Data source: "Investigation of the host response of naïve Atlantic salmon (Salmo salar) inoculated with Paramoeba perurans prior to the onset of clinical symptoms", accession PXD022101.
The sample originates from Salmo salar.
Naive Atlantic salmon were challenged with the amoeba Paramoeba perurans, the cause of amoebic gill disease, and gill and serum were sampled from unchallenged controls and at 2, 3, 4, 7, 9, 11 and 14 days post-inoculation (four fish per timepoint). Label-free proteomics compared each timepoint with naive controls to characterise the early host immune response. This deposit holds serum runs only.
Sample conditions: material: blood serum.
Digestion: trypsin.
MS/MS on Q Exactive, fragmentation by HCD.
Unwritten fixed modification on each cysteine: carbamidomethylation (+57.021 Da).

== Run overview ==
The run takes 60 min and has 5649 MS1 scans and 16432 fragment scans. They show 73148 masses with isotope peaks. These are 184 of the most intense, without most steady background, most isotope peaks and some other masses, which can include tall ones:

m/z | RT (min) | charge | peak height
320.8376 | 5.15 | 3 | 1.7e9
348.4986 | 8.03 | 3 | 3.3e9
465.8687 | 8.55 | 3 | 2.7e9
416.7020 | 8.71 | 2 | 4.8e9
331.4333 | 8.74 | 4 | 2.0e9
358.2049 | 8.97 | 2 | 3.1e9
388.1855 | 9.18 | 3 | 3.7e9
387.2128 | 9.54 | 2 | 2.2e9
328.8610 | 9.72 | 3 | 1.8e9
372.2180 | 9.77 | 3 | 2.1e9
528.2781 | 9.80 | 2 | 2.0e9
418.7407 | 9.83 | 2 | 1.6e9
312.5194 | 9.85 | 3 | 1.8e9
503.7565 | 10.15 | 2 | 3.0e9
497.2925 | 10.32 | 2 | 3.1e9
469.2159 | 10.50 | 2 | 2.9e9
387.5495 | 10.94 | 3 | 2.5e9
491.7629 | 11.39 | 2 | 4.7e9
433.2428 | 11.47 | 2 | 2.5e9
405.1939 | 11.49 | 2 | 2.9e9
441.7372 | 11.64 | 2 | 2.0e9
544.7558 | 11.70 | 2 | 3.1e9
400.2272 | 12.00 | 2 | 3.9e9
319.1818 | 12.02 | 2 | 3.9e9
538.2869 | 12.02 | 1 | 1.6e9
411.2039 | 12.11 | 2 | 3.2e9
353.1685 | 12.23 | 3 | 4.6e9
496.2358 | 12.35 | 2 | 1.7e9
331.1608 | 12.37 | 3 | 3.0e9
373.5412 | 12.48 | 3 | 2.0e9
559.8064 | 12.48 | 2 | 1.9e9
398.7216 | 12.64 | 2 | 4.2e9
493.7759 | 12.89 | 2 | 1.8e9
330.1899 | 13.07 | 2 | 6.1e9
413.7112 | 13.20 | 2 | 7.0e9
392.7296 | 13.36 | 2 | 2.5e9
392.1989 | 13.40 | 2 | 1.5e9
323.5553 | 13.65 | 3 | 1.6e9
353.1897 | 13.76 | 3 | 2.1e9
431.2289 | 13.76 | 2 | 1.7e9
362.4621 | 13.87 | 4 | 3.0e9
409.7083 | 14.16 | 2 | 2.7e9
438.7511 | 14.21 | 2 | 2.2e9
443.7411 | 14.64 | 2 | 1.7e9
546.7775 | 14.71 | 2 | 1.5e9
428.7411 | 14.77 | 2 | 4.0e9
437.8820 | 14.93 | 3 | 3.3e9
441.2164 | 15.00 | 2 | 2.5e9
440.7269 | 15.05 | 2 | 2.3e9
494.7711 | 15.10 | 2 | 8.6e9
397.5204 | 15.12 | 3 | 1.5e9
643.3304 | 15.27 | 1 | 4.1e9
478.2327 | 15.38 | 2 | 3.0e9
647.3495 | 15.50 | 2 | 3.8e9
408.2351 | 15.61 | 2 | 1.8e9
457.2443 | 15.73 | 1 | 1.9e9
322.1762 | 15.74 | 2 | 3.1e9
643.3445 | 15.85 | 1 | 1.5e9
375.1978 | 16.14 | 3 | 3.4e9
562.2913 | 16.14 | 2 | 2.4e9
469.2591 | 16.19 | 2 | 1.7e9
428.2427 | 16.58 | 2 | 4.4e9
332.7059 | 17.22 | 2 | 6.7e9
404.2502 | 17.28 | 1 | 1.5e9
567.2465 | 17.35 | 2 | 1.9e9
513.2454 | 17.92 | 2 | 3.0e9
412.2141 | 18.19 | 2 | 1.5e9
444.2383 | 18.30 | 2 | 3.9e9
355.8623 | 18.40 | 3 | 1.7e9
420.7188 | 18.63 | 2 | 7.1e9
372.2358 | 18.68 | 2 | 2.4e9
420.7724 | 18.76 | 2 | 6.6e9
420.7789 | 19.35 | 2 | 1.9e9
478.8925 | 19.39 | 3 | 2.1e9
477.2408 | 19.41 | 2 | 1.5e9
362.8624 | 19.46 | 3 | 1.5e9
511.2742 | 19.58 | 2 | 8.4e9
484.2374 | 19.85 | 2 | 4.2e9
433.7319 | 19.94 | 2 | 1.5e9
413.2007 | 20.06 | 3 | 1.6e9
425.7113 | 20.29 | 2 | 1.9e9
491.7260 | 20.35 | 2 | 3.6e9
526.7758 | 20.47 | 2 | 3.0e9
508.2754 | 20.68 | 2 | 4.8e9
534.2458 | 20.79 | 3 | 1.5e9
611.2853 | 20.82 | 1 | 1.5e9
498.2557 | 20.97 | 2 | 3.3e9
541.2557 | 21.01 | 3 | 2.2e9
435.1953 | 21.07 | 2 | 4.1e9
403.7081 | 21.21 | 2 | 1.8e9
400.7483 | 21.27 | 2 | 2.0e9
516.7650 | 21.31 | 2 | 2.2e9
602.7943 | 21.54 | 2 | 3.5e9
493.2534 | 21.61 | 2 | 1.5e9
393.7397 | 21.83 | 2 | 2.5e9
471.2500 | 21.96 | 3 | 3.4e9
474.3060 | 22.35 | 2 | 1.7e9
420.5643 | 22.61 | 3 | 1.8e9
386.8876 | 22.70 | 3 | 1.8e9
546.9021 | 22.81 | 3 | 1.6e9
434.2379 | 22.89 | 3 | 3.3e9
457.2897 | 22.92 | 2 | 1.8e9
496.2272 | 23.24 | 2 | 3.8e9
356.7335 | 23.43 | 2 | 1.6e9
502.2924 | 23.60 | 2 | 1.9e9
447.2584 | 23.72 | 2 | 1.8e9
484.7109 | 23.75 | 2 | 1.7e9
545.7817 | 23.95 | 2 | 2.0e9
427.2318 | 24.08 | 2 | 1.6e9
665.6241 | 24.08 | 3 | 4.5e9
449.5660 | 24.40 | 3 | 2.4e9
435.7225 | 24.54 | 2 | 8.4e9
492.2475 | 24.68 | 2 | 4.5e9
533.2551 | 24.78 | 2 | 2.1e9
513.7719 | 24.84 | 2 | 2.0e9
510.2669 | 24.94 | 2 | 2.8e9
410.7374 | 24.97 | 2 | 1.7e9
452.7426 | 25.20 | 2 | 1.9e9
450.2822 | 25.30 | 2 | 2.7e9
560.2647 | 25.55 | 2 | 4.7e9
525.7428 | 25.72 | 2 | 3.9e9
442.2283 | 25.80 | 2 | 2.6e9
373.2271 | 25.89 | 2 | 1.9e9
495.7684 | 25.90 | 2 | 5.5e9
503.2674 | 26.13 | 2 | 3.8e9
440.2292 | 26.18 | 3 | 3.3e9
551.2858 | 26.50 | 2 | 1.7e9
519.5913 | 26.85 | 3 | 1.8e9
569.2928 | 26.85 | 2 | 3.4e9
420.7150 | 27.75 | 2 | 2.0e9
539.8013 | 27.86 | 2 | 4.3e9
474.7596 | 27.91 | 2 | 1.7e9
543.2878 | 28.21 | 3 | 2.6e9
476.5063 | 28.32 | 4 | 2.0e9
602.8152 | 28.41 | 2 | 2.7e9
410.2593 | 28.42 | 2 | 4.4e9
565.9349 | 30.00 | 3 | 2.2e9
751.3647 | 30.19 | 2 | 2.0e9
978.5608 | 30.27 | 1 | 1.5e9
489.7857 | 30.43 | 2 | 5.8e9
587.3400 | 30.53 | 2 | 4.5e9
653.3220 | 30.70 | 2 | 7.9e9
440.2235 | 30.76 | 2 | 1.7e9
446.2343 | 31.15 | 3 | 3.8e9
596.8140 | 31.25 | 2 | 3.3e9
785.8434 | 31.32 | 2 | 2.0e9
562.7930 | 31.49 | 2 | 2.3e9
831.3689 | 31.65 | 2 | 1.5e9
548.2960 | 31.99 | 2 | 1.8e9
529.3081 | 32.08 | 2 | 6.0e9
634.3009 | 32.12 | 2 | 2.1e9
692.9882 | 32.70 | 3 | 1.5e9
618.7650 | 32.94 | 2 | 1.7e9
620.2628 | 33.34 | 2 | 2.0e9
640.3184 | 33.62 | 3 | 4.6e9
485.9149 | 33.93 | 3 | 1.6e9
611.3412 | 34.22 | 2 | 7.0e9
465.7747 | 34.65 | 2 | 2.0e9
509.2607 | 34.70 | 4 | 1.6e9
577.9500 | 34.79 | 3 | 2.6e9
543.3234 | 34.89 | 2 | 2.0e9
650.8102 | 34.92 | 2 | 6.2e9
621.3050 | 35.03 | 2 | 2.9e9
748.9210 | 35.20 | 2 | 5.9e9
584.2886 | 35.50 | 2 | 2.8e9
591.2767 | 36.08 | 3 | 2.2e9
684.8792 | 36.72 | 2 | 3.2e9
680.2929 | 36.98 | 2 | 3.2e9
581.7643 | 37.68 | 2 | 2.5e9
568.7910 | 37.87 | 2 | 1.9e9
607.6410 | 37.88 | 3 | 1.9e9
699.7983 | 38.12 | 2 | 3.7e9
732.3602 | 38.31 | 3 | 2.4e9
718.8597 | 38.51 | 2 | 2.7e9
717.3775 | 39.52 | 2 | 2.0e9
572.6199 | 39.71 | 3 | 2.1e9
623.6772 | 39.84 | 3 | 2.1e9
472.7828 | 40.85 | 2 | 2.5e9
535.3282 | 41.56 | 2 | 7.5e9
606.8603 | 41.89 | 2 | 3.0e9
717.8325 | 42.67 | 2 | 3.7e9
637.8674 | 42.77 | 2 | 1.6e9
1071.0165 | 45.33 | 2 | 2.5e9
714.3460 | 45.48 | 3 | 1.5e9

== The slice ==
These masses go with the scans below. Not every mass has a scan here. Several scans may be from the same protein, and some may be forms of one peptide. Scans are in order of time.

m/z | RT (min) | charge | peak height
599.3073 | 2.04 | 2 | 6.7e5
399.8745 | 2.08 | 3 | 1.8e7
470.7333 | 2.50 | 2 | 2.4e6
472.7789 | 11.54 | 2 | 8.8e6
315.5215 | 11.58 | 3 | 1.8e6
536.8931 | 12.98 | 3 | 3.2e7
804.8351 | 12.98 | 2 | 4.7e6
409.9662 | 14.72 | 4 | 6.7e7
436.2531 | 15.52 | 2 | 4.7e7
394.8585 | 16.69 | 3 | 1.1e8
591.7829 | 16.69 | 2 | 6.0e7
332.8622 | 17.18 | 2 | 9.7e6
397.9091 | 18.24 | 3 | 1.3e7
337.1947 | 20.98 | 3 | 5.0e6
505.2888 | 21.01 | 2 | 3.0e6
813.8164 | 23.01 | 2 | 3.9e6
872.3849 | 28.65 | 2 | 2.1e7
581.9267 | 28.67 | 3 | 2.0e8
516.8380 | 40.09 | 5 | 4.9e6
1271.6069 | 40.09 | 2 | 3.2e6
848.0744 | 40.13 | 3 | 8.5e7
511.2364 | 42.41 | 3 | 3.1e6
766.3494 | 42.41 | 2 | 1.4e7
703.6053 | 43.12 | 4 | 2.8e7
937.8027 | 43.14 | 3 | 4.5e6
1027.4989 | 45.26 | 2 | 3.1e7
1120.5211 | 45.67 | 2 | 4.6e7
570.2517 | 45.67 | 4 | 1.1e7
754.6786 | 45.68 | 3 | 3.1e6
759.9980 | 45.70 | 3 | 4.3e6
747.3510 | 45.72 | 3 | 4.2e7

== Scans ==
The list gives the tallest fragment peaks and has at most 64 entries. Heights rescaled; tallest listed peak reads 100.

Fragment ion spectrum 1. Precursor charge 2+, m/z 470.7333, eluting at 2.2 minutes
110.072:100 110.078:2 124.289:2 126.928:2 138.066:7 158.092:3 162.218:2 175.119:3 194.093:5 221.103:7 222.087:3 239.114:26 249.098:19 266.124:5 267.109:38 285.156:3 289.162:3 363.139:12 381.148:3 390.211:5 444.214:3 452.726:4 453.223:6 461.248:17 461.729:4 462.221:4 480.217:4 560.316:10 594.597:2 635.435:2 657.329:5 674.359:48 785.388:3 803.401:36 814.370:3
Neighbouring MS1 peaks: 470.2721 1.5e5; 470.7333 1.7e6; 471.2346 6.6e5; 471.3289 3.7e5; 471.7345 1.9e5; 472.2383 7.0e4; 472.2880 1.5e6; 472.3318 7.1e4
Leading candidate: HENVATGGR, very strong, 99%
Source protein: Uncharacterized protein isoform X1 (LOC106605344, A0A1S3RWS0)
Peak labels: 110.07 is Imm-H, 158.09 is y1-NH3, 175.12 is y1, 239.11 is a2, 249.10 is b2-H2O, 267.11 is b2, 285.16 is int. NVA, 289.16 is y3, 363.14 is b3-H2O, 381.15 is b3, 390.21 is y4, 461.25 is y5, 461.73 is prec-H2O²⁺, 462.22 is prec-NH3²⁺, 480.22 is b4, 560.32 is y6, 657.33 is y7-NH3, 674.36 is y7, 785.39 is y8-H2O, 803.40 is y8

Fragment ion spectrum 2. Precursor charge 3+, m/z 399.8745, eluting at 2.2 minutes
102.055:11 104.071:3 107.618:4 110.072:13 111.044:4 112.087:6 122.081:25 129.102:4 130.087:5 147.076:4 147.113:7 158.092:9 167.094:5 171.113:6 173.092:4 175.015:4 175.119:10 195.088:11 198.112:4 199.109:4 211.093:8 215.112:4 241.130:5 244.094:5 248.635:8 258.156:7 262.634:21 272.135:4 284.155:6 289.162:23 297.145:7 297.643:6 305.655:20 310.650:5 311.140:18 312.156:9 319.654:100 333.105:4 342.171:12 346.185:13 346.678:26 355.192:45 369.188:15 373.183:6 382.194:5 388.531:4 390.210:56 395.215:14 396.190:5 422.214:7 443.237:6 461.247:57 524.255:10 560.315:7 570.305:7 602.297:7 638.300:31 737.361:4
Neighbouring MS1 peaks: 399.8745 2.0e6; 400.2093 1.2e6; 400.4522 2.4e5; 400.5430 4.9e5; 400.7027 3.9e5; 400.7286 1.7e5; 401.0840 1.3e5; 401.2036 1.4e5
Against scan 1, the neutral mass is about 257.15 Da heavier. The peaks in common include that scan's y1, y3, y4, y5 and y6. Shifted by that mass: scan 1's b2 to 524.26 (b4 here), b3 to 638.30 (b5 here).
Leading candidate: TRHENVATGGR, very strong, 99%
Source protein: Uncharacterized protein isoform X1 (LOC106605344, A0A1S3RWS0)
Peak labels: 102.06 is Imm-E, 110.07 is Imm-H, 112.09 is Imm-R-NH3, 158.09 is y1-NH3, 171.11 is int. VA, 173.09 is int. AT, 175.12 is y1, 198.11 is b3²⁺, 215.11 is y2-NH3, 241.13 is b2-NH3, 244.09 is int. EN, 258.16 is b2, 262.63 is b4²⁺, 272.14 is y3-NH3, 289.16 is y3, 310.65 is b5-H2O²⁺, 311.14 is b5-NH3²⁺, 319.65 is b5²⁺, 369.19 is b6²⁺, 373.18 is y4-NH3, 390.21 is y4, 395.22 is b3, 396.19 is b7-NH3²⁺, 443.24 is y5-H2O, 461.25 is y5, 524.26 is b4, 560.32 is y6, 638.30 is b5

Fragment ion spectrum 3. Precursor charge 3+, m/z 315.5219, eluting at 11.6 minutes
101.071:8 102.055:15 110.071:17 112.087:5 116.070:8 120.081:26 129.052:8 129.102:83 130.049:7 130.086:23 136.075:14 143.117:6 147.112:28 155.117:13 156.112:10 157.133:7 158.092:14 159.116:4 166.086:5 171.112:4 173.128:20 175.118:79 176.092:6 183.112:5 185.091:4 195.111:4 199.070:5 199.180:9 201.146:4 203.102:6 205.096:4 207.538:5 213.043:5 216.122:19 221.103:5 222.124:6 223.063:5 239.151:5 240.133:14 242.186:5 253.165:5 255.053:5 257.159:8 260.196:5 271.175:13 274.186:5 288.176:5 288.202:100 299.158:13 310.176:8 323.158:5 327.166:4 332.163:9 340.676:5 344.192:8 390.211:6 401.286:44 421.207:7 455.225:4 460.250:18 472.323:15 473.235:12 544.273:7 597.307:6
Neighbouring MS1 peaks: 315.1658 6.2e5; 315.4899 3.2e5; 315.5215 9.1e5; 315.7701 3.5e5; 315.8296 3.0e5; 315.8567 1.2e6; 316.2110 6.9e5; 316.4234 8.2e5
Leading candidate: KQSEALLR, very strong, 99%
Source protein: Coagulation factor IX (FA9, C0HAI5)
Peak labels: 101.07 is Imm-Q, 102.06 is Imm-E, 112.09 is Imm-R-NH3, 120.08 is b2-H2O²⁺, 158.09 is y1-NH3, 175.12 is y1, 201.15 is y3²⁺, 239.15 is b2-H2O, 240.13 is b2-NH3, 257.16 is b2, 271.18 is y2-NH3, 288.20 is y2, 327.17 is b3-NH3, 344.19 is b3, 401.29 is y3, 455.23 is b4-H2O, 472.32 is y4, 473.24 is b4, 544.27 is b5

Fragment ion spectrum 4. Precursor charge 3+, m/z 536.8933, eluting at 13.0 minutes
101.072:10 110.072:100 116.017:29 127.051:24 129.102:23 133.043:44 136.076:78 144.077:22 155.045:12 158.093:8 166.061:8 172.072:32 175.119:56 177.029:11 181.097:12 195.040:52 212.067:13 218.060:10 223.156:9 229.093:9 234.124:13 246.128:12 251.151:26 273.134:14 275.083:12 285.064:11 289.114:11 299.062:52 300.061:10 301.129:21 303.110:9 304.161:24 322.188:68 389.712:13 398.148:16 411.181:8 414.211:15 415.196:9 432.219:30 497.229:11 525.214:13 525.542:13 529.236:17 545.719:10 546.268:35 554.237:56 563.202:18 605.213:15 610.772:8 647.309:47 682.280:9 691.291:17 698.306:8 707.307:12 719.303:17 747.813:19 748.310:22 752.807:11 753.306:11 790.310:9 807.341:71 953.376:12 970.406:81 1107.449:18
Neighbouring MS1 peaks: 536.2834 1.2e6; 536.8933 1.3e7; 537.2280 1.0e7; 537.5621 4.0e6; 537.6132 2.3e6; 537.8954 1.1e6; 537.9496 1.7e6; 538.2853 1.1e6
Leading candidate: NGGCLHYCTNQER, very strong, 99%
Source protein: Coagulation factor IX (FA9, C0HAI5)
Peak labels: 101.07 is Imm-Q, 110.07 is Imm-H, 133.04 is Imm-C(cam), 136.08 is Imm-Y, 144.08 is a2, 155.05 is b2-NH3, 158.09 is y1-NH3, 172.07 is b2, 175.12 is y1, 212.07 is b3-NH3, 218.06 is int. GC, 223.16 is int. LH-CO, 229.09 is b3, 251.15 is int. LH, 273.13 is int. HY-CO, 275.08 is int. GGC, 301.13 is int. HY, 304.16 is y2, 411.18 is int. CLH, 414.21 is y3-H2O, 415.20 is y3-NH3, 432.22 is y3, 529.24 is y4-NH3, 545.72 is y8-NH3²⁺, 546.27 is y4, 554.24 is y8²⁺, 610.77 is y9²⁺, 647.31 is y5, 682.28 is y10-NH3²⁺, 719.30 is y11²⁺, 747.81 is y12²⁺, 748.31 is y12²⁺ iso1, 790.31 is y6-NH3, 807.34 is y6, 953.38 is y7-NH3, 970.41 is y7

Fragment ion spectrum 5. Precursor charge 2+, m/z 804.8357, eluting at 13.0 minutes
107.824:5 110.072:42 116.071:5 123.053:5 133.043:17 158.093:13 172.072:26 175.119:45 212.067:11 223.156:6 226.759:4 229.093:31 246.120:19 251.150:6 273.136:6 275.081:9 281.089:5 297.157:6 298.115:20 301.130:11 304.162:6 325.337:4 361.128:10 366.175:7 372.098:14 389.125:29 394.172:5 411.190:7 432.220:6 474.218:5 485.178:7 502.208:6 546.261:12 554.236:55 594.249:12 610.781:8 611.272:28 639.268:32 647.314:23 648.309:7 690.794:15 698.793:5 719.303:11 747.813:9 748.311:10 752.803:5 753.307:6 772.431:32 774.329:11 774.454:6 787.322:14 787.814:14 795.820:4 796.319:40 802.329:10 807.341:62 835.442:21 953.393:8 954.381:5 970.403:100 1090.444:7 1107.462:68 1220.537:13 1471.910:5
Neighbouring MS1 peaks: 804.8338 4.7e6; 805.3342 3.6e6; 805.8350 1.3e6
The same neutral mass as scan 4, at another charge and at about the same time. The peaks in common include scan 4's y4, y5, y6, y7, y8²⁺, y9²⁺, y11²⁺ and y12²⁺.
Leading candidate: NGGCLHYCTNQER, very strong, 99%
Source protein: Coagulation factor IX (FA9, C0HAI5)
Peak labels: 110.07 is Imm-H, 133.04 is Imm-C(cam), 158.09 is y1-NH3, 172.07 is b2, 175.12 is y1, 212.07 is b3-NH3, 223.16 is int. LH-CO, 229.09 is b3, 251.15 is int. LH, 273.14 is int. HY-CO, 275.08 is int. GGC, 301.13 is int. HY, 304.16 is y2, 361.13 is a4, 372.10 is b4-NH3, 389.13 is b4, 432.22 is y3, 485.18 is b5-NH3, 502.21 is b5, 546.26 is y4, 554.24 is y8²⁺, 610.78 is y9²⁺, 611.27 is a6, 639.27 is b6, 647.31 is y5, 690.79 is y10²⁺, 719.30 is y11²⁺, 747.81 is y12²⁺, 748.31 is y12²⁺ iso1, 796.32 is prec-NH3²⁺, 802.33 is b7, 807.34 is y6, 970.40 is y7, 1090.44 is y8-NH3, 1107.46 is y8, 1220.54 is y9

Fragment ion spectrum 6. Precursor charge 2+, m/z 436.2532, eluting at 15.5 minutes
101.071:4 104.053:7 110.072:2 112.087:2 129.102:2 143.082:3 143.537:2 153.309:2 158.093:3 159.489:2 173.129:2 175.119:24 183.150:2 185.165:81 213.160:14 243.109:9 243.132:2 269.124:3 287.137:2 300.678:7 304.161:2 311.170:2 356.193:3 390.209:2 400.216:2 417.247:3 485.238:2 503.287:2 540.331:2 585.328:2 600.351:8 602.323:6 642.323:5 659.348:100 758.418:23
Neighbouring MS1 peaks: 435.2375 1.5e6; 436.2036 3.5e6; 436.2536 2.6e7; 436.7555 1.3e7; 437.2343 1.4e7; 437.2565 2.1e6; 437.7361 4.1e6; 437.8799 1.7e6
Leading candidate: IVGGQLER, very strong, 99%
Source protein: Coagulation factor IX (FA9, C0HAI5)
Peak labels: 101.07 is Imm-Q, 112.09 is Imm-R-NH3, 158.09 is y1-NH3, 175.12 is y1, 185.17 is a2, 213.16 is b2, 243.11 is int. GGQ, 243.13 is int. LE, 287.14 is y2-NH3, 304.16 is y2, 356.19 is int. GGQL, 400.22 is y3-NH3, 417.25 is y3, 602.32 is y5, 642.32 is y6-NH3, 659.35 is y6, 758.42 is y7

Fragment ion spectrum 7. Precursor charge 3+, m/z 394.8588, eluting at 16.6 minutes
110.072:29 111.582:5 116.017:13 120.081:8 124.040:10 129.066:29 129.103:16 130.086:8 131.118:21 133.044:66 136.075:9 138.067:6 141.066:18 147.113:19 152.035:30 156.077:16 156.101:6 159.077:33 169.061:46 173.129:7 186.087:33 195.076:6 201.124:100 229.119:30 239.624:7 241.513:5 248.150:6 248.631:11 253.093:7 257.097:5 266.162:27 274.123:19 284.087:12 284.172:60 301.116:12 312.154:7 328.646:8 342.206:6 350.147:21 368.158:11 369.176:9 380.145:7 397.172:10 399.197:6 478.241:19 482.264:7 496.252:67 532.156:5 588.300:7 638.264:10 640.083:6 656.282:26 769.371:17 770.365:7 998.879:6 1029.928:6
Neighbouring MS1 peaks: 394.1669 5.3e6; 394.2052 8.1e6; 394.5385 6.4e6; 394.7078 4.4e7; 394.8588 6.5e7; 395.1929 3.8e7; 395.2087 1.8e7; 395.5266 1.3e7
Leading candidate: GQDILCPDHK, very strong, 99%
Source protein: Uncharacterized protein isoform X1 (LOC106605344, A0A1S3RWS0)
Peak labels: 110.07 is Imm-H, 129.10 is y1-H2O, 130.09 is y1-NH3, 133.04 is Imm-C(cam), 147.11 is y1, 169.06 is b2-NH3, 186.09 is b2, 239.62 is y4-H2O²⁺, 248.63 is y4²⁺, 266.16 is y2-H2O, 284.09 is b3-NH3, 284.17 is y2, 301.12 is b3, 328.65 is y5²⁺, 342.21 is int. DIL, 350.15 is int. PDH, 397.17 is b4-NH3, 399.20 is y3, 478.24 is y4-H2O, 496.25 is y4, 638.26 is y5-H2O, 656.28 is y5, 769.37 is y6

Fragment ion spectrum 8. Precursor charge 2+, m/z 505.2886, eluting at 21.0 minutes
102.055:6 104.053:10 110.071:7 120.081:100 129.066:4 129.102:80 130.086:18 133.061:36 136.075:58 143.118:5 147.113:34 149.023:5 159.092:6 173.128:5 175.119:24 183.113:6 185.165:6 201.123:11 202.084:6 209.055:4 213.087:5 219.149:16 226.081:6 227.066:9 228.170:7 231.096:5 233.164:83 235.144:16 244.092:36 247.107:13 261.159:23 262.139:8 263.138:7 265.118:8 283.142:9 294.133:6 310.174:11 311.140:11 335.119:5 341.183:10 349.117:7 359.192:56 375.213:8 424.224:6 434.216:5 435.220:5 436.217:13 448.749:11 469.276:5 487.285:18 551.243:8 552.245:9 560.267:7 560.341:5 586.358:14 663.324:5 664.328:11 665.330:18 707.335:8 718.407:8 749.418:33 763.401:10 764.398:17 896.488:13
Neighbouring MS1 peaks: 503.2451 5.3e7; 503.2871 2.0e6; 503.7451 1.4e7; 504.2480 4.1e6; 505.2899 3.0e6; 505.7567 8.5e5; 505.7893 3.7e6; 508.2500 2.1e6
Leading candidate: LFYVKPDK, very strong, 99%
Source protein: a variant or close relative of Leukocyte cell-derived chemotaxin-2 isoform X1 (LOC106604583, A0A1S3RSY3)
Peak labels: 120.08 is Imm-F, 129.10 is y1-H2O, 130.09 is y1-NH3, 136.08 is Imm-Y, 147.11 is y1, 213.09 is int. PD, 228.17 is int. VK, 233.16 is a2, 235.14 is y4-H2O²⁺, 261.16 is b2, 262.14 is y2, 263.14 is int. YV, 283.14 is int. FY-CO, 311.14 is int. FY, 341.18 is y3-H2O, 359.19 is y3, 375.21 is y6²⁺, 424.22 is b3, 448.75 is y7²⁺, 469.28 is y4-H2O, 487.29 is y4, 586.36 is y5, 749.42 is y6, 896.49 is y7

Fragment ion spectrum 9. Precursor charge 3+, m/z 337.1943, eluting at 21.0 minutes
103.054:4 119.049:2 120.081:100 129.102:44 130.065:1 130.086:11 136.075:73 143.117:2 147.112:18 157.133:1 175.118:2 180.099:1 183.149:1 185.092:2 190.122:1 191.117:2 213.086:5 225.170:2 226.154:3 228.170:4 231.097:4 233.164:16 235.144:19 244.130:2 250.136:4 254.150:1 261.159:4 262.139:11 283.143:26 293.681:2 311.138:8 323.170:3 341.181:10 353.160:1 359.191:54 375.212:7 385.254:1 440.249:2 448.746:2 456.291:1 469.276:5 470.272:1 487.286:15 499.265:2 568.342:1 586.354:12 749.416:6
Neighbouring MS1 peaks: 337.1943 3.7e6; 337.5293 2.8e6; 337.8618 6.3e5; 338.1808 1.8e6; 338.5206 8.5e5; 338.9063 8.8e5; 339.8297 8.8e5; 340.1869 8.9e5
Same neutral mass as scan 8, at another charge and at about the same time. Shared peaks include scan 8's y1, y2, y3, y4, y5, y6, y6²⁺ and y7²⁺.
Leading candidate: LFYVKPDK, very strong, 99%
Source protein: a variant or close relative of Leukocyte cell-derived chemotaxin-2 isoform X1 (LOC106604583, A0A1S3RSY3)
Peak labels: 120.08 is Imm-F, 129.10 is y1-H2O, 130.09 is y1-NH3, 136.08 is Imm-Y, 147.11 is y1, 180.10 is y3²⁺, 185.09 is int. PD-CO, 213.09 is int. PD, 226.15 is int. KP, 228.17 is int. VK, 233.16 is a2, 235.14 is y4-H2O²⁺, 244.13 is y2-H2O, 261.16 is b2, 262.14 is y2, 283.14 is int. FY-CO, 293.68 is y5²⁺, 311.14 is int. FY, 341.18 is y3-H2O, 359.19 is y3, 375.21 is y6²⁺, 440.25 is int. VKPD, 448.75 is y7²⁺, 469.28 is y4-H2O, 487.29 is y4, 568.34 is y5-H2O, 586.35 is y5, 749.42 is y6

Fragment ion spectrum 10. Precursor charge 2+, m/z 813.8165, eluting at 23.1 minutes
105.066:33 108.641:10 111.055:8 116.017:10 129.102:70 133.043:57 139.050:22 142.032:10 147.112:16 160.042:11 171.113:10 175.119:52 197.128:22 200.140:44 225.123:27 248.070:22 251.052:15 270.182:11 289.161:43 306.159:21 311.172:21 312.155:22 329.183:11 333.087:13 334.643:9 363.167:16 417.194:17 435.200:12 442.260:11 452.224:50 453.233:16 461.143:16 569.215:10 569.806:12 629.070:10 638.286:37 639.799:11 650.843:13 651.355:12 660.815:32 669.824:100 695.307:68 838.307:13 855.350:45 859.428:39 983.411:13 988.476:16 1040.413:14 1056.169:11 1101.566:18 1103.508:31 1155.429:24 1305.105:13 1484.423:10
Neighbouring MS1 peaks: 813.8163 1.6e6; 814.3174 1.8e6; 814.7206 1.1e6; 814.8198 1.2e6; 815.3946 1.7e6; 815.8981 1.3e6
Leading candidate: no confident match

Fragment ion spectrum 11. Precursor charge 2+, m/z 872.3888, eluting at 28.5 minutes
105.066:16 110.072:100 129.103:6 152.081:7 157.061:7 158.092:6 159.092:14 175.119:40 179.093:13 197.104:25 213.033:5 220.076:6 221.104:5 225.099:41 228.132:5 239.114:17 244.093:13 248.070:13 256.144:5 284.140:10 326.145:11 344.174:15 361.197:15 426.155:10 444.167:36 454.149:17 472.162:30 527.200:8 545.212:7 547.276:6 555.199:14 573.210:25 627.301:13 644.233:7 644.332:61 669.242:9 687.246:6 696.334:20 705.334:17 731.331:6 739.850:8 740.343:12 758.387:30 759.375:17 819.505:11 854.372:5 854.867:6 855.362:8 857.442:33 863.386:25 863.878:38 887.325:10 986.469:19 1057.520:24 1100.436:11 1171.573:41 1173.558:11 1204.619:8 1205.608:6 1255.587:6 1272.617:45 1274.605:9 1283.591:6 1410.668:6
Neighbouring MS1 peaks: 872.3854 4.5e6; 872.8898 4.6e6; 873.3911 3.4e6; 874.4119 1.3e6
Leading candidate: SCSHTNAEVNPWWR, very strong, 99%
Source protein: Uncharacterized protein isoform X1 (LOC106605344, A0A1S3RWS0)
Peak labels: 110.07 is Imm-H, 158.09 is y1-NH3, 159.09 is Imm-W, 175.12 is y1, 197.10 is int. SH-CO, 220.08 is a2, 221.10 is int. HT-H2O, 225.10 is int. SH, 239.11 is int. HT, 248.07 is b2, 256.14 is int. PW-CO, 284.14 is int. PW, 326.15 is int. SHT, 344.17 is y2-NH3, 361.20 is y2, 444.17 is b8²⁺, 454.15 is b4-H2O, 472.16 is b4, 545.21 is a5, 547.28 is y3, 555.20 is b5-H2O, 573.21 is b5, 627.30 is y4-NH3, 644.33 is y4, 669.24 is b6-H2O, 687.25 is b6, 696.33 is y11-H2O²⁺, 705.33 is y11²⁺, 739.85 is y12-H2O²⁺, 740.34 is y12-NH3²⁺, 758.39 is y5, 857.44 is y6, 863.39 is prec-H2O²⁺, 863.88 is prec-NH3²⁺, 887.33 is b8, 986.47 is y7, 1057.52 is y8, 1100.44 is b10, 1171.57 is y9, 1255.59 is y10-NH3, 1272.62 is y10

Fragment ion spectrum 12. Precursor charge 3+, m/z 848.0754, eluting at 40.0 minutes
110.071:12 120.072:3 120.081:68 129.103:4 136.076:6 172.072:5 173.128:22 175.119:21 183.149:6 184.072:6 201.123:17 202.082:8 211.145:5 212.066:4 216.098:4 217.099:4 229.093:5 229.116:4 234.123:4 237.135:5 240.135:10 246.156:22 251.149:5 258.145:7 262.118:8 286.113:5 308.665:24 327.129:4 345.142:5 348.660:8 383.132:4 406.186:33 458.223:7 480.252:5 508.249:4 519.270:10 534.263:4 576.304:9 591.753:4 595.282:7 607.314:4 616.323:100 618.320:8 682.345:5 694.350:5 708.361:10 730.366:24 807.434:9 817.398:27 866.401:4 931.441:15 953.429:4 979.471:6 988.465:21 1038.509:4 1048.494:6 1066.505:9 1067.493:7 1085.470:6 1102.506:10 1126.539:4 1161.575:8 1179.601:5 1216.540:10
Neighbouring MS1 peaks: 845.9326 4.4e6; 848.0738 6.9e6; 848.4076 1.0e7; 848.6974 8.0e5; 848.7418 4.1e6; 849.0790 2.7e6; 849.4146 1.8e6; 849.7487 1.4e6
Leading candidate: ISGAEIHVGDSLFNNGNSNPLCAR, very strong, 99%
Source protein: Uncharacterized protein isoform X1 (LOC106605344, A0A1S3RWS0)
Peak labels: 110.07 is Imm-H, 120.08 is Imm-F, 172.07 is int. NG, 173.13 is a2, 175.12 is y1, 183.15 is int. PL-CO, 184.07 is int. NS-H2O, 201.12 is b2, 202.08 is int. NS, 211.15 is int. PL, 216.10 is int. SGA, 229.09 is int. NN, 234.12 is int. FN-CO, 237.14 is int. HV, 240.14 is b3-H2O, 246.16 is y2, 251.15 is int. IH, 258.15 is b3, 262.12 is int. FN, 286.11 is int. NNG, 308.67 is y5²⁺, 345.14 is int. SGAE, 406.19 is y3, 458.22 is b5, 519.27 is y4, 616.32 is y5, 708.36 is b7, 730.37 is y6, 807.43 is b8, 817.40 is y7, 931.44 is y8, 988.47 is y9, 1085.47 is y10-NH3, 1102.51 is y10, 1179.60 is b12, 1216.54 is y11

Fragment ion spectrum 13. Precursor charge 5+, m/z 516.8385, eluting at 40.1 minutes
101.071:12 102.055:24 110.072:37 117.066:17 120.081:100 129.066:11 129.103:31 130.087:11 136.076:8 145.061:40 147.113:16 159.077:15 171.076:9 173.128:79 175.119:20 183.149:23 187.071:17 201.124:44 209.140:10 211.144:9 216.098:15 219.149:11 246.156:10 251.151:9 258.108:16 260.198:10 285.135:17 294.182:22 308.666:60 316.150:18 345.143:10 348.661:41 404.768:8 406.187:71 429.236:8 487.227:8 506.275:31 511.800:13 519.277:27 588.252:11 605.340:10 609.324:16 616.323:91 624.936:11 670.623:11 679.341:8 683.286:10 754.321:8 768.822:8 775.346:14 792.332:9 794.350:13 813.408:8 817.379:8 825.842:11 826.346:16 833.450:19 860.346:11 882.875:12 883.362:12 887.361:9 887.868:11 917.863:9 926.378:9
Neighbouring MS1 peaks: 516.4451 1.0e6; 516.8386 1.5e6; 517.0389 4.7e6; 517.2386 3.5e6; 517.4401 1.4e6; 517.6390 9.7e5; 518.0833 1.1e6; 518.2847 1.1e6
Leading candidate: ISGAEIHVGDSLFNNGNSNPLCAR plus a potassium ion in place of a proton (+37.956 Da), site not determined, weak, 40% / another sequence or form, weak, 60%
Source protein: Uncharacterized protein isoform X1 (LOC106605344, A0A1S3RWS0), if the peptide is right
Peak labels: 101.07 is int. GA-CO, 102.06 is Imm-E, 110.07 is Imm-H, 117.07 is int. SG-CO, 120.08 is Imm-F, 129.07 is int. GA, 145.06 is int. SG, 173.13 is a2, 175.12 is y1, 183.15 is int. PL-CO, 201.12 is b2, 211.14 is int. PL, 216.10 is int. SGA, 246.16 is y2, 251.15 is int. IH, 258.11 is int. GAE, 308.67 is y5²⁺, 345.14 is int. SGAE, 406.19 is y3, 616.32 is y5, 670.62 is y18³⁺

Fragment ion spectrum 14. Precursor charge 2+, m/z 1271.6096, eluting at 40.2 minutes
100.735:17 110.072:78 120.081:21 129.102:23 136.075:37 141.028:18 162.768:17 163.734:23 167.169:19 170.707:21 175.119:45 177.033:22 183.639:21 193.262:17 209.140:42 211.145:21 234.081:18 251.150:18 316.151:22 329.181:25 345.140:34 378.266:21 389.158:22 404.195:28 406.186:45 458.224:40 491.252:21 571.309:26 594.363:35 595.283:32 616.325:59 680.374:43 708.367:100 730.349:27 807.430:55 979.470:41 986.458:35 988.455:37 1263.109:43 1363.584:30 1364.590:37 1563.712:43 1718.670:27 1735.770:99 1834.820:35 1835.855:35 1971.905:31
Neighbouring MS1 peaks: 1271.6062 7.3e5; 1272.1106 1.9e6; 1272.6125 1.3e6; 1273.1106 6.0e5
The same neutral mass as scan 12, at another charge and at about the same time. The peaks in common include scan 12's b5, b7, b8, y1, y3, y5 and y9.
Leading candidate: ISGAEIHVGDSLFNNGNSNPLCAR, strong, 90%
Source protein: Uncharacterized protein isoform X1 (LOC106605344, A0A1S3RWS0)
Peak labels: 110.07 is Imm-H, 120.08 is Imm-F, 175.12 is y1, 211.15 is int. PL, 251.15 is int. IH, 316.15 is int. DSL, 329.18 is b4, 345.14 is int. SGAE, 389.16 is y3-NH3, 406.19 is y3, 458.22 is b5, 571.31 is b6, 616.33 is y5, 680.37 is a7, 708.37 is b7, 730.35 is y13-NH3²⁺, 807.43 is b8, 979.47 is b10, 986.46 is y18²⁺, 988.46 is y9, 1263.11 is prec-NH3²⁺, 1563.71 is y14, 1735.77 is y16, 1834.82 is y17, 1971.91 is y18

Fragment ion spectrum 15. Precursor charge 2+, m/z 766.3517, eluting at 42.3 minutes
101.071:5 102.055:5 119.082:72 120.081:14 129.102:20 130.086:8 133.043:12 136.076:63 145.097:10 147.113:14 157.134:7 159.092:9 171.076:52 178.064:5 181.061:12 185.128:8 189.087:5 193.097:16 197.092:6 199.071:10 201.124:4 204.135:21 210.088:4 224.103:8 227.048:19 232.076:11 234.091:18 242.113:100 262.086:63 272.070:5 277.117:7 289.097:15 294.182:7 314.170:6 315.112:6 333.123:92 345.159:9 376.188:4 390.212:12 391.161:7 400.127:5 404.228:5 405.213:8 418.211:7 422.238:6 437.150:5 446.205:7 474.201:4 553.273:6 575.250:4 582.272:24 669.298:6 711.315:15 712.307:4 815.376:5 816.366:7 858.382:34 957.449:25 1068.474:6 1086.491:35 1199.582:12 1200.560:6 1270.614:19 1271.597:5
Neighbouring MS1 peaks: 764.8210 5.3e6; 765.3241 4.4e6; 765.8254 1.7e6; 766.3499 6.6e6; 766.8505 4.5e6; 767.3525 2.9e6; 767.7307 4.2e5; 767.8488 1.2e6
Leading candidate: TCAIEVFECQFK, very strong, 99%
Source protein: Coagulation factor IX (FA9, C0HAI5)
Peak labels: 101.07 is Imm-Q, 102.06 is Imm-E, 120.08 is Imm-F, 129.10 is y1-H2O, 130.09 is y1-NH3, 133.04 is Imm-C(cam), 147.11 is y1, 157.13 is int. AI-CO, 185.13 is int. AI, 232.08 is int. CA, 234.09 is a2, 262.09 is b2, 277.12 is int. FE, 289.10 is int. CQ, 294.18 is y2, 314.17 is int. AIE, 315.11 is b3-H2O, 333.12 is b3, 345.16 is int. CAI, 376.19 is int. EVF, 404.23 is y3-H2O, 405.21 is y3-NH3, 418.21 is a4, 422.24 is y3, 437.15 is int. FEC, 446.21 is b4, 474.20 is int. CAIE, 575.25 is b5, 582.27 is y4, 711.32 is y5, 858.38 is y6, 957.45 is y7, 1068.47 is y8-H2O, 1086.49 is y8, 1199.58 is y9, 1270.61 is y10

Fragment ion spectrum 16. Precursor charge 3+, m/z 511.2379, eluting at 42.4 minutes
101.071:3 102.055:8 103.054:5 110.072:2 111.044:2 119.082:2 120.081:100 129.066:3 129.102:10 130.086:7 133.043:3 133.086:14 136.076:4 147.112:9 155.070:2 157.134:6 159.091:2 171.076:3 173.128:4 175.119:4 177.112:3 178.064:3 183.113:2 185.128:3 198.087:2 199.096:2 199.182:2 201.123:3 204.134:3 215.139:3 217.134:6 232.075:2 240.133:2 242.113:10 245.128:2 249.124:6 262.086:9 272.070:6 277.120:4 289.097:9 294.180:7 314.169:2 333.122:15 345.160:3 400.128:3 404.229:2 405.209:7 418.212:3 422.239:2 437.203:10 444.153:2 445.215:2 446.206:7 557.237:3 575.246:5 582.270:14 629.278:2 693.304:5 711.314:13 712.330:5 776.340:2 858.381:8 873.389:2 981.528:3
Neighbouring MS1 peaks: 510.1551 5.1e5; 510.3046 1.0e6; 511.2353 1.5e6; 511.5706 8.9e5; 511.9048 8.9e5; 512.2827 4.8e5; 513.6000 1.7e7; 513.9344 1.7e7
The same neutral mass as scan 15, in a different charge state and at about the same time. Shared peaks include scan 15's b4, b5, y1, y2, y3, y4, y5 and y6.
Leading candidate: TCAIEVFECQFK, very strong, 99%
Source protein: Coagulation factor IX (FA9, C0HAI5)
Peak labels: 101.07 is Imm-Q, 102.06 is Imm-E, 120.08 is Imm-F, 129.10 is y1-H2O, 130.09 is y1-NH3, 133.04 is Imm-C(cam), 147.11 is y1, 157.13 is int. AI-CO, 185.13 is int. AI, 232.08 is int. CA, 249.12 is int. FE-CO, 262.09 is b2, 277.12 is int. FE, 289.10 is int. CQ, 294.18 is y2, 314.17 is int. AIE, 333.12 is b3, 345.16 is int. CAI, 404.23 is y3-H2O, 405.21 is y3-NH3, 418.21 is a4, 422.24 is y3, 446.21 is b4, 557.24 is b5-H2O, 575.25 is b5, 582.27 is y4, 693.30 is y5-H2O, 711.31 is y5, 858.38 is y6

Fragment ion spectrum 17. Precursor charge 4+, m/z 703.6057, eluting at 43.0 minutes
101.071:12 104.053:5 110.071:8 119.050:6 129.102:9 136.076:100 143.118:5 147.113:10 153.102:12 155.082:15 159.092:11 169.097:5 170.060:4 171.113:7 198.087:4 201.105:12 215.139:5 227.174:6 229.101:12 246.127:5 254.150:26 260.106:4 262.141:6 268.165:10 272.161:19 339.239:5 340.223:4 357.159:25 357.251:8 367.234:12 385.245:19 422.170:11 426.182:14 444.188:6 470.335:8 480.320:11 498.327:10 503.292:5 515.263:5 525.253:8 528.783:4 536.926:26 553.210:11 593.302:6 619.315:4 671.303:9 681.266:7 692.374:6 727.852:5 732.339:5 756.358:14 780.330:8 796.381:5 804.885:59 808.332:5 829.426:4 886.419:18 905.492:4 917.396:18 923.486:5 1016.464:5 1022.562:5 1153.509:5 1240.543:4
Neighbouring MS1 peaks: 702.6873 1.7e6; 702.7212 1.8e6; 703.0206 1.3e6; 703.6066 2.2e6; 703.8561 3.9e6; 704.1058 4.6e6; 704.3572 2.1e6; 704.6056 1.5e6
Leading candidate: IGTLLPMQSVYPGITSHVHVQMCDK, very strong, 99%
Source protein: Leukocyte cell-derived chemotaxin-2 isoform X1 (LOC106604583, A0A1S3RSY3)
Peak labels: 101.07 is Imm-Q, 104.05 is Imm-M, 110.07 is Imm-H, 129.10 is y1-H2O, 136.08 is Imm-Y, 143.12 is a2, 147.11 is y1, 153.10 is b2-H2O, 155.08 is int. PG, 171.11 is b2, 201.11 is int. PM-CO, 215.14 is int. TL, 227.17 is int. LL, 229.10 is int. PM, 254.15 is b3-H2O, 260.11 is int. MQ, 262.14 is y2, 268.17 is int. PGI, 272.16 is b3, 357.16 is int. PMQ, 357.25 is a4, 367.23 is b4-H2O, 385.25 is b4, 422.17 is y3, 444.19 is int. PMQS, 470.34 is a5, 480.32 is b5-H2O, 498.33 is b5, 536.93 is y14³⁺, 553.21 is y4, 593.30 is int. PGITSH, 671.30 is y11²⁺, 681.27 is y5, 727.85 is y12²⁺, 756.36 is y13²⁺, 780.33 is y6, 796.38 is y14-NH3²⁺, 804.89 is y14²⁺, 886.42 is y15²⁺, 917.40 is y7, 1016.46 is y8, 1022.56 is b10-H2O, 1240.54 is y10

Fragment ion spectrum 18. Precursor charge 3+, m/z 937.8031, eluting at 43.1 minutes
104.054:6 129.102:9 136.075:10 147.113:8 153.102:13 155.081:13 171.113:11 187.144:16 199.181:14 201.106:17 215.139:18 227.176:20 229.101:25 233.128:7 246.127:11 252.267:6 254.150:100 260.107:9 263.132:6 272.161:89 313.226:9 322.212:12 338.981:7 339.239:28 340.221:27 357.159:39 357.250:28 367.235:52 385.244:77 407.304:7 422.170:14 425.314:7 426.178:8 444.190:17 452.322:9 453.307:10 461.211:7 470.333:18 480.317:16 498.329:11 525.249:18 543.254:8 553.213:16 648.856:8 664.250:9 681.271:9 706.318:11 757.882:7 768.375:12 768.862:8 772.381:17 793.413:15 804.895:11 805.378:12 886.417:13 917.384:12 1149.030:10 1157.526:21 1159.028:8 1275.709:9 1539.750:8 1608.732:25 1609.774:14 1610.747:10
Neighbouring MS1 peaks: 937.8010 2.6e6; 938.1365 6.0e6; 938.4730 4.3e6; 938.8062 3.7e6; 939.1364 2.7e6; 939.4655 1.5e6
The same neutral mass as scan 17, in a different charge state and at about the same time. Recurring here: that scan's b4, b5, y1, y3, y4, y5, y14²⁺ and y15²⁺.
Leading candidate: IGTLLPMQSVYPGITSHVHVQMCDK, strong, 90%
Source protein: Leukocyte cell-derived chemotaxin-2 isoform X1 (LOC106604583, A0A1S3RSY3)
Peak labels: 104.05 is Imm-M, 129.10 is y1-H2O, 136.08 is Imm-Y, 147.11 is y1, 153.10 is b2-H2O, 155.08 is int. PG, 171.11 is b2, 187.14 is int. TL-CO, 199.18 is int. LL-CO, 201.11 is int. PM-CO, 215.14 is int. TL, 227.18 is int. LL, 229.10 is int. PM, 254.15 is b3-H2O, 260.11 is int. MQ, 272.16 is b3, 357.16 is int. PMQ, 357.25 is a4, 367.24 is b4-H2O, 385.24 is b4, 422.17 is y3, 444.19 is int. PMQS, 470.33 is a5, 480.32 is b5-H2O, 498.33 is b5, 553.21 is y4, 664.25 is y5-NH3, 681.27 is y5, 804.90 is y14²⁺, 886.42 is y15²⁺, 1149.03 is y20-NH3²⁺

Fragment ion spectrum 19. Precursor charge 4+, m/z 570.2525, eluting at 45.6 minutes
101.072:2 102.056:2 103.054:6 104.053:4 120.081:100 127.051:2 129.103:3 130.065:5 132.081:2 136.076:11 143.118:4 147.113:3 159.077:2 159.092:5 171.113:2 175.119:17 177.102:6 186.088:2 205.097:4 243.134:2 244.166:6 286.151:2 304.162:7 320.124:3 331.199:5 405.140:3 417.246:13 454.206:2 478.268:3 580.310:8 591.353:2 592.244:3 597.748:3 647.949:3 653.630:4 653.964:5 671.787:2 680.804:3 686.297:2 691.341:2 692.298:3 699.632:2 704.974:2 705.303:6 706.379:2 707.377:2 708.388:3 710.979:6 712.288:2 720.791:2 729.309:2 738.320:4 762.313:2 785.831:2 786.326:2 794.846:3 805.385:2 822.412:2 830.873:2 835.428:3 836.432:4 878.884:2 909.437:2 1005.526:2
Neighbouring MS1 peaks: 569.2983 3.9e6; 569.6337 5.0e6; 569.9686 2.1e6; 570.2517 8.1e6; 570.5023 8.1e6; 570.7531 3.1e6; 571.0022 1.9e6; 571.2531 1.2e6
Leading candidate: FGDANNAIDLNWSNQYLER, carrying a potassium ion in place of a proton (+37.956 Da) at an undetermined site, strong, 90%
Source protein: Uncharacterized protein isoform X1 (LOC106605344, A0A1S3RWS0)
Peak labels: 101.07 is Imm-Q, 102.06 is Imm-E, 120.08 is Imm-F, 136.08 is Imm-Y, 159.09 is Imm-W, 175.12 is y1, 177.10 is a2, 186.09 is int. AN, 205.10 is b2, 243.13 is int. LE, 286.15 is y2-H2O, 304.16 is y2, 320.12 is b3, 417.25 is y3, 580.31 is y4, 691.34 is y5-NH3, 729.31 is y11-H2O²⁺, 738.32 is y11²⁺, 805.39 is y6-NH3, 822.41 is y6, 878.88 is y14-NH3²⁺, 909.44 is y7

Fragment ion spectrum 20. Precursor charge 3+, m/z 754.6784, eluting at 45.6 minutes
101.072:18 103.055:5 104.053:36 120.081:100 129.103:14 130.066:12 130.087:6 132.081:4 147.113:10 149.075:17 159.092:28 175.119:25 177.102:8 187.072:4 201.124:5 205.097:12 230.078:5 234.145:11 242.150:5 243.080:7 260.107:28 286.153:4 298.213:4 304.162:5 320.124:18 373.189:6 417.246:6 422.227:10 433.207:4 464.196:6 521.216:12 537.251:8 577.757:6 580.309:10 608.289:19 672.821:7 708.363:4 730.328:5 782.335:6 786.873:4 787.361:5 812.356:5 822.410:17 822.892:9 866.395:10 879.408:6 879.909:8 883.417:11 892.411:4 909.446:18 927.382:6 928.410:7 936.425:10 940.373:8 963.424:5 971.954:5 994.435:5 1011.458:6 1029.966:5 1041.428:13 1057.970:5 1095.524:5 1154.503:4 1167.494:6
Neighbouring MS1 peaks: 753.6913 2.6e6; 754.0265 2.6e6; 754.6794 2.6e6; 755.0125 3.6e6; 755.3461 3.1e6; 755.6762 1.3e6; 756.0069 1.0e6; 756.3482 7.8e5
Against scan 19, this peptide measures about 15.97 Da lighter. The peaks in common include that scan's b2, b3, y1, y2, y3, y4, y6 and y7. Moved by the same mass, divided by the ion's charge: that scan's y11²⁺ to 730.33.
Leading candidate: FGDANNAIDLNWSNQYLER and a sodium ion in place of a proton (+21.982 Da), position not fixed by the fragments, strong, 90%
Source protein: Uncharacterized protein isoform X1 (LOC106605344, A0A1S3RWS0)
Peak labels: 101.07 is Imm-Q, 120.08 is Imm-F, 159.09 is Imm-W, 175.12 is y1, 177.10 is a2, 187.07 is int. DA, 205.10 is b2, 286.15 is y2-H2O, 304.16 is y2, 320.12 is b3, 417.25 is y3, 580.31 is y4, 708.36 is y5, 730.33 is y11²⁺, 786.87 is y12²⁺, 822.41 is y6, 879.41 is y14²⁺, 879.91 is y14²⁺ iso1, 892.41 is y7-NH3, 909.45 is y7, 936.43 is y15²⁺, 940.37 is b9, 963.42 is y16-NH3²⁺, 971.95 is y16²⁺, 1057.97 is y18²⁺, 1095.52 is y8, 1167.49 is b11

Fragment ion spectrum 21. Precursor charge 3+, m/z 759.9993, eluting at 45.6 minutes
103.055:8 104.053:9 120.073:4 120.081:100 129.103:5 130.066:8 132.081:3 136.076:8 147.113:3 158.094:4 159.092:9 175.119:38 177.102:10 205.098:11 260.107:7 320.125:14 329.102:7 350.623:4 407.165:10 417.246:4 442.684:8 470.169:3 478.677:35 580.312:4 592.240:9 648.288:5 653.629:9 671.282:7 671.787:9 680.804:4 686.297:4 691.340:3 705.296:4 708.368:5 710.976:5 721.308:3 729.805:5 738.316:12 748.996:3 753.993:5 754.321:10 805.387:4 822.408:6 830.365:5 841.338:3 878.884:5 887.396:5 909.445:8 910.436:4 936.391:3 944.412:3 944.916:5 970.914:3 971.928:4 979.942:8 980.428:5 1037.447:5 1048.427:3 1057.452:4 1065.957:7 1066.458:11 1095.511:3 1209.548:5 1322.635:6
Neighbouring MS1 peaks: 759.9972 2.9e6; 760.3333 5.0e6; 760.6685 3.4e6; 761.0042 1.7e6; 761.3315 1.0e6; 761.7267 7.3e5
Same neutral mass as scan 19, in a different charge state and at about the same time. A modification may sit on another residue here, which would move the fragments between the two sites. Shared peaks include that scan's b2, b3, y1, y3, y4, y6, y7 and y11²⁺.
Leading candidate: FGDANNAIDLNWSNQYLER + a calcium ion in place of two protons (+37.947 Da) (site open), strong, 90%
Source protein: Uncharacterized protein isoform X1 (LOC106605344, A0A1S3RWS0)
Peak labels: 120.08 is Imm-F, 136.08 is Imm-Y, 158.09 is y1-NH3, 159.09 is Imm-W, 175.12 is y1, 177.10 is a2, 205.10 is b2, 320.13 is b3, 417.25 is y3, 580.31 is y4, 653.63 is y16³⁺, 691.34 is y5-NH3, 708.37 is y5, 710.98 is y18³⁺, 729.81 is y11-NH3²⁺, 738.32 is y11²⁺, 753.99 is prec-H2O³⁺, 754.32 is prec-NH3³⁺, 805.39 is y6-NH3, 822.41 is y6, 830.37 is y13²⁺, 878.88 is y14-NH3²⁺, 887.40 is y14²⁺, 909.45 is y7, 944.41 is y15²⁺, 944.92 is y15²⁺ iso1, 970.91 is y16-H2O²⁺, 979.94 is y16²⁺, 1037.45 is y17²⁺, 1057.45 is y18-NH3²⁺, 1065.96 is y18²⁺, 1066.46 is y18²⁺ iso1, 1095.51 is y8, 1209.55 is y9, 1322.64 is y10

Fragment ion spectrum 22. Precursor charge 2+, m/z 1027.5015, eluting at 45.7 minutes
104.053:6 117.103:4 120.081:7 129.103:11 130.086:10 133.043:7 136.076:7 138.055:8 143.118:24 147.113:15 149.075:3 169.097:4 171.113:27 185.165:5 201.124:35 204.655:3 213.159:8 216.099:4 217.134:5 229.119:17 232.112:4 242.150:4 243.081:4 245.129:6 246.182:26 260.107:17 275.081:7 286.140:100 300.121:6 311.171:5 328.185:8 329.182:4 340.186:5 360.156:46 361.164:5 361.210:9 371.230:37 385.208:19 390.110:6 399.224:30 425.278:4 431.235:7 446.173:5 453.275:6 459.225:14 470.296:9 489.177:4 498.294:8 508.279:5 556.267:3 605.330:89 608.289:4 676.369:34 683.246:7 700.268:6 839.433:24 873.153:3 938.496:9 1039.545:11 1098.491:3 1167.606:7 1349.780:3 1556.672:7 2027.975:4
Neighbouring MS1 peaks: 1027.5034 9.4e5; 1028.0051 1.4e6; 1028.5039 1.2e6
Leading candidate: GIDIVCNDGATVYAPFDVK, moderate, 80% / GLDIVCNDGATVYAPFDVK, very weak, 20%
These differ only by I and L, which have the same mass.
Source protein: Leukocyte cell-derived chemotaxin-2 isoform X1 (LOC106604583, A0A1S3RSY3)
Peak labels under the best match: 120.08 is Imm-F, 129.10 is y1-H2O, 130.09 is y1-NH3, 133.04 is Imm-C(cam), 136.08 is Imm-Y, 143.12 is a2, 147.11 is y1, 169.10 is int. AP, 171.11 is b2, 185.17 is int. IV-CO, 201.12 is int. TV, 213.16 is int. IV, 217.13 is int. PF-CO, 229.12 is int. ID, 232.11 is int. VC-CO, 245.13 is int. PF, 246.18 is y2, 260.11 is int. VC, 275.08 is int. CN, 286.14 is b3, 328.19 is int. DIV, 329.18 is int. GATV, 360.16 is int. PFD, 361.21 is y3, 371.23 is a4, 390.11 is int. CND, 399.22 is b4, 459.23 is int. PFDV, 470.30 is a5, 489.18 is int. VCND, 498.29 is b5, 508.28 is y4, 605.33 is y5, 676.37 is y6, 839.43 is y7, 938.50 is y8, 1039.55 is y9, 1098.49 is b11-H2O, 1167.61 is y11

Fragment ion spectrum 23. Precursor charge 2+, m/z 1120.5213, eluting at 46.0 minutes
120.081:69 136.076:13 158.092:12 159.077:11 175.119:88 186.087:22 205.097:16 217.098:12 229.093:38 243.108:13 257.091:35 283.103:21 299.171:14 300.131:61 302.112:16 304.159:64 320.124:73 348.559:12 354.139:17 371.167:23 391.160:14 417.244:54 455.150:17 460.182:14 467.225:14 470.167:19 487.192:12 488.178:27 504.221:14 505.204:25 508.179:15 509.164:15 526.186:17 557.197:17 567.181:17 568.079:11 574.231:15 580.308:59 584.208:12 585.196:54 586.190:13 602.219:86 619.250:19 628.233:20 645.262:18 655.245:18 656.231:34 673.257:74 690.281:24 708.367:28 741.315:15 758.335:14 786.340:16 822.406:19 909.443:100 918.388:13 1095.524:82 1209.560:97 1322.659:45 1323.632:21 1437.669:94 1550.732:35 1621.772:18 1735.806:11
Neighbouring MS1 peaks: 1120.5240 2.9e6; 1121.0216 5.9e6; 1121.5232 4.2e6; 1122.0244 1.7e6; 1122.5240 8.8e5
Compared with scan 20, this peptide measures about 21.99 Da lighter. Shared peaks include scan 20's y1, y2, y3, y4, y5, y6, y7 and y8. Shifted by that mass: that scan's b9 to 918.39.
Leading candidate: FGDANNAIDLNWSNQYLER, very strong, 99%
Source protein: Uncharacterized protein isoform X1 (LOC106605344, A0A1S3RWS0)
Peak labels: 120.08 is Imm-F, 136.08 is Imm-Y, 158.09 is y1-NH3, 175.12 is y1, 186.09 is int. AN, 205.10 is b2, 229.09 is int. NN, 243.11 is int. NQ, 299.17 is int. NAI, 300.13 is int. ANN, 302.11 is b3-H2O, 304.16 is y2, 320.12 is b3, 371.17 is int. ANNA, 391.16 is b4, 417.24 is y3, 487.19 is b5-H2O, 488.18 is b5-NH3, 505.20 is b5, 580.31 is y4, 602.22 is b6-NH3, 619.25 is b6, 673.26 is b7-NH3, 690.28 is b7, 708.37 is y5, 786.34 is b8-NH3, 822.41 is y6, 909.44 is y7, 918.39 is b9, 1095.52 is y8, 1209.56 is y9, 1322.66 is y10, 1437.67 is y11, 1550.73 is y12, 1621.77 is y13, 1735.81 is y14

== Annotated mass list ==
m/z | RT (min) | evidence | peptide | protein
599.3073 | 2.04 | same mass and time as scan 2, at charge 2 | TRHENVATGGR | Uncharacterized protein isoform X1 (A0A1S3RWS0)
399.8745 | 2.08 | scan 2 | TRHENVATGGR | Uncharacterized protein isoform X1 (A0A1S3RWS0)
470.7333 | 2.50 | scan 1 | HENVATGGR | Uncharacterized protein isoform X1 (A0A1S3RWS0)
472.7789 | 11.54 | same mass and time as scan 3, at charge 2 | KQSEALLR | FA9
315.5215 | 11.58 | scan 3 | KQSEALLR | FA9
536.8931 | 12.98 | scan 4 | NGGCLHYCTNQER | FA9
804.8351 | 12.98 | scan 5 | NGGCLHYCTNQER | FA9
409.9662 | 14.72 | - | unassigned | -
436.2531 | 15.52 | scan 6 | IVGGQLER | FA9
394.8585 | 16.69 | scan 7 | GQDILCPDHK | Uncharacterized protein isoform X1 (A0A1S3RWS0)
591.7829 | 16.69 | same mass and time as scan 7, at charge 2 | GQDILCPDHK | Uncharacterized protein isoform X1 (A0A1S3RWS0)
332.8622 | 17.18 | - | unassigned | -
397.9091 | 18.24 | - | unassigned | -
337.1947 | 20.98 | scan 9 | LFYVKPDK | a variant or close relative of Leukocyte cell-derived chemotaxin-2 isoform X1 (A0A1S3RSY3)
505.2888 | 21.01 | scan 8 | LFYVKPDK | a variant or close relative of Leukocyte cell-derived chemotaxin-2 isoform X1 (A0A1S3RSY3)
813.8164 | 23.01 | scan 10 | unassigned | -
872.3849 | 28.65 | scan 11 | SCSHTNAEVNPWWR | Uncharacterized protein isoform X1 (A0A1S3RWS0)
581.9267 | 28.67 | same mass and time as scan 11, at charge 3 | SCSHTNAEVNPWWR | Uncharacterized protein isoform X1 (A0A1S3RWS0)
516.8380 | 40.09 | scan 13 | ISGAEIHVGDSLFNNGNSNPLCAR + a potassium ion in place of a proton (+37.956 Da) (site open) (only a guess) | Uncharacterized protein isoform X1 (A0A1S3RWS0), if the peptide is right
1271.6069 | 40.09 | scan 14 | ISGAEIHVGDSLFNNGNSNPLCAR | Uncharacterized protein isoform X1 (A0A1S3RWS0)
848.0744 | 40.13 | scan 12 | ISGAEIHVGDSLFNNGNSNPLCAR | Uncharacterized protein isoform X1 (A0A1S3RWS0)
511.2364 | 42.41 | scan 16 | TCAIEVFECQFK | FA9
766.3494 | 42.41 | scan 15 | TCAIEVFECQFK | FA9
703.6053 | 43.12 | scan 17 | IGTLLPMQSVYPGITSHVHVQMCDK | Leukocyte cell-derived chemotaxin-2 isoform X1 (A0A1S3RSY3)
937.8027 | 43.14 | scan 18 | IGTLLPMQSVYPGITSHVHVQMCDK | Leukocyte cell-derived chemotaxin-2 isoform X1 (A0A1S3RSY3)
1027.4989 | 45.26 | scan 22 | GIDIVCNDGATVYAPFDVK (I or L uncertain) | Leukocyte cell-derived chemotaxin-2 isoform X1 (A0A1S3RSY3)
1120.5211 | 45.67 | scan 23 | FGDANNAIDLNWSNQYLER | Uncharacterized protein isoform X1 (A0A1S3RWS0)
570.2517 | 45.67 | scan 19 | FGDANNAIDLNWSNQYLER with a potassium ion in place of a proton (+37.956 Da) (unlocalised) | Uncharacterized protein isoform X1 (A0A1S3RWS0)
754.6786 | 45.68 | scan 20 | FGDANNAIDLNWSNQYLER with a sodium ion in place of a proton (+21.982 Da); the site is not settled | Uncharacterized protein isoform X1 (A0A1S3RWS0)
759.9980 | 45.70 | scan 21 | FGDANNAIDLNWSNQYLER and a calcium ion in place of two protons (+37.947 Da), position not fixed by the fragments | Uncharacterized protein isoform X1 (A0A1S3RWS0)
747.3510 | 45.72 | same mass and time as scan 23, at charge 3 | FGDANNAIDLNWSNQYLER | Uncharacterized protein isoform X1 (A0A1S3RWS0)

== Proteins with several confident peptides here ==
- Scans 1, 2, 7, 11, 12, 14, 19, 20, 21 and 23: 6 peptides of Uncharacterized protein isoform X1 (LOC106605344, A0A1S3RWS0). These scans cover residues 346-366, 376-408 and 433-456 of its 530 residues. Scan 13 may belong here too.
- Scans 3, 4, 5, 6, 15 and 16: 4 peptides of Coagulation factor IX (FA9, C0HAI5). These scans cover residues 122-146, 178-185 and 245-252 of its 485 residues.
- Scans 8, 9, 17, 18 and 22: 3 peptides of Leukocyte cell-derived chemotaxin-2 isoform X1 (LOC106604583, A0A1S3RSY3) or of its close relatives.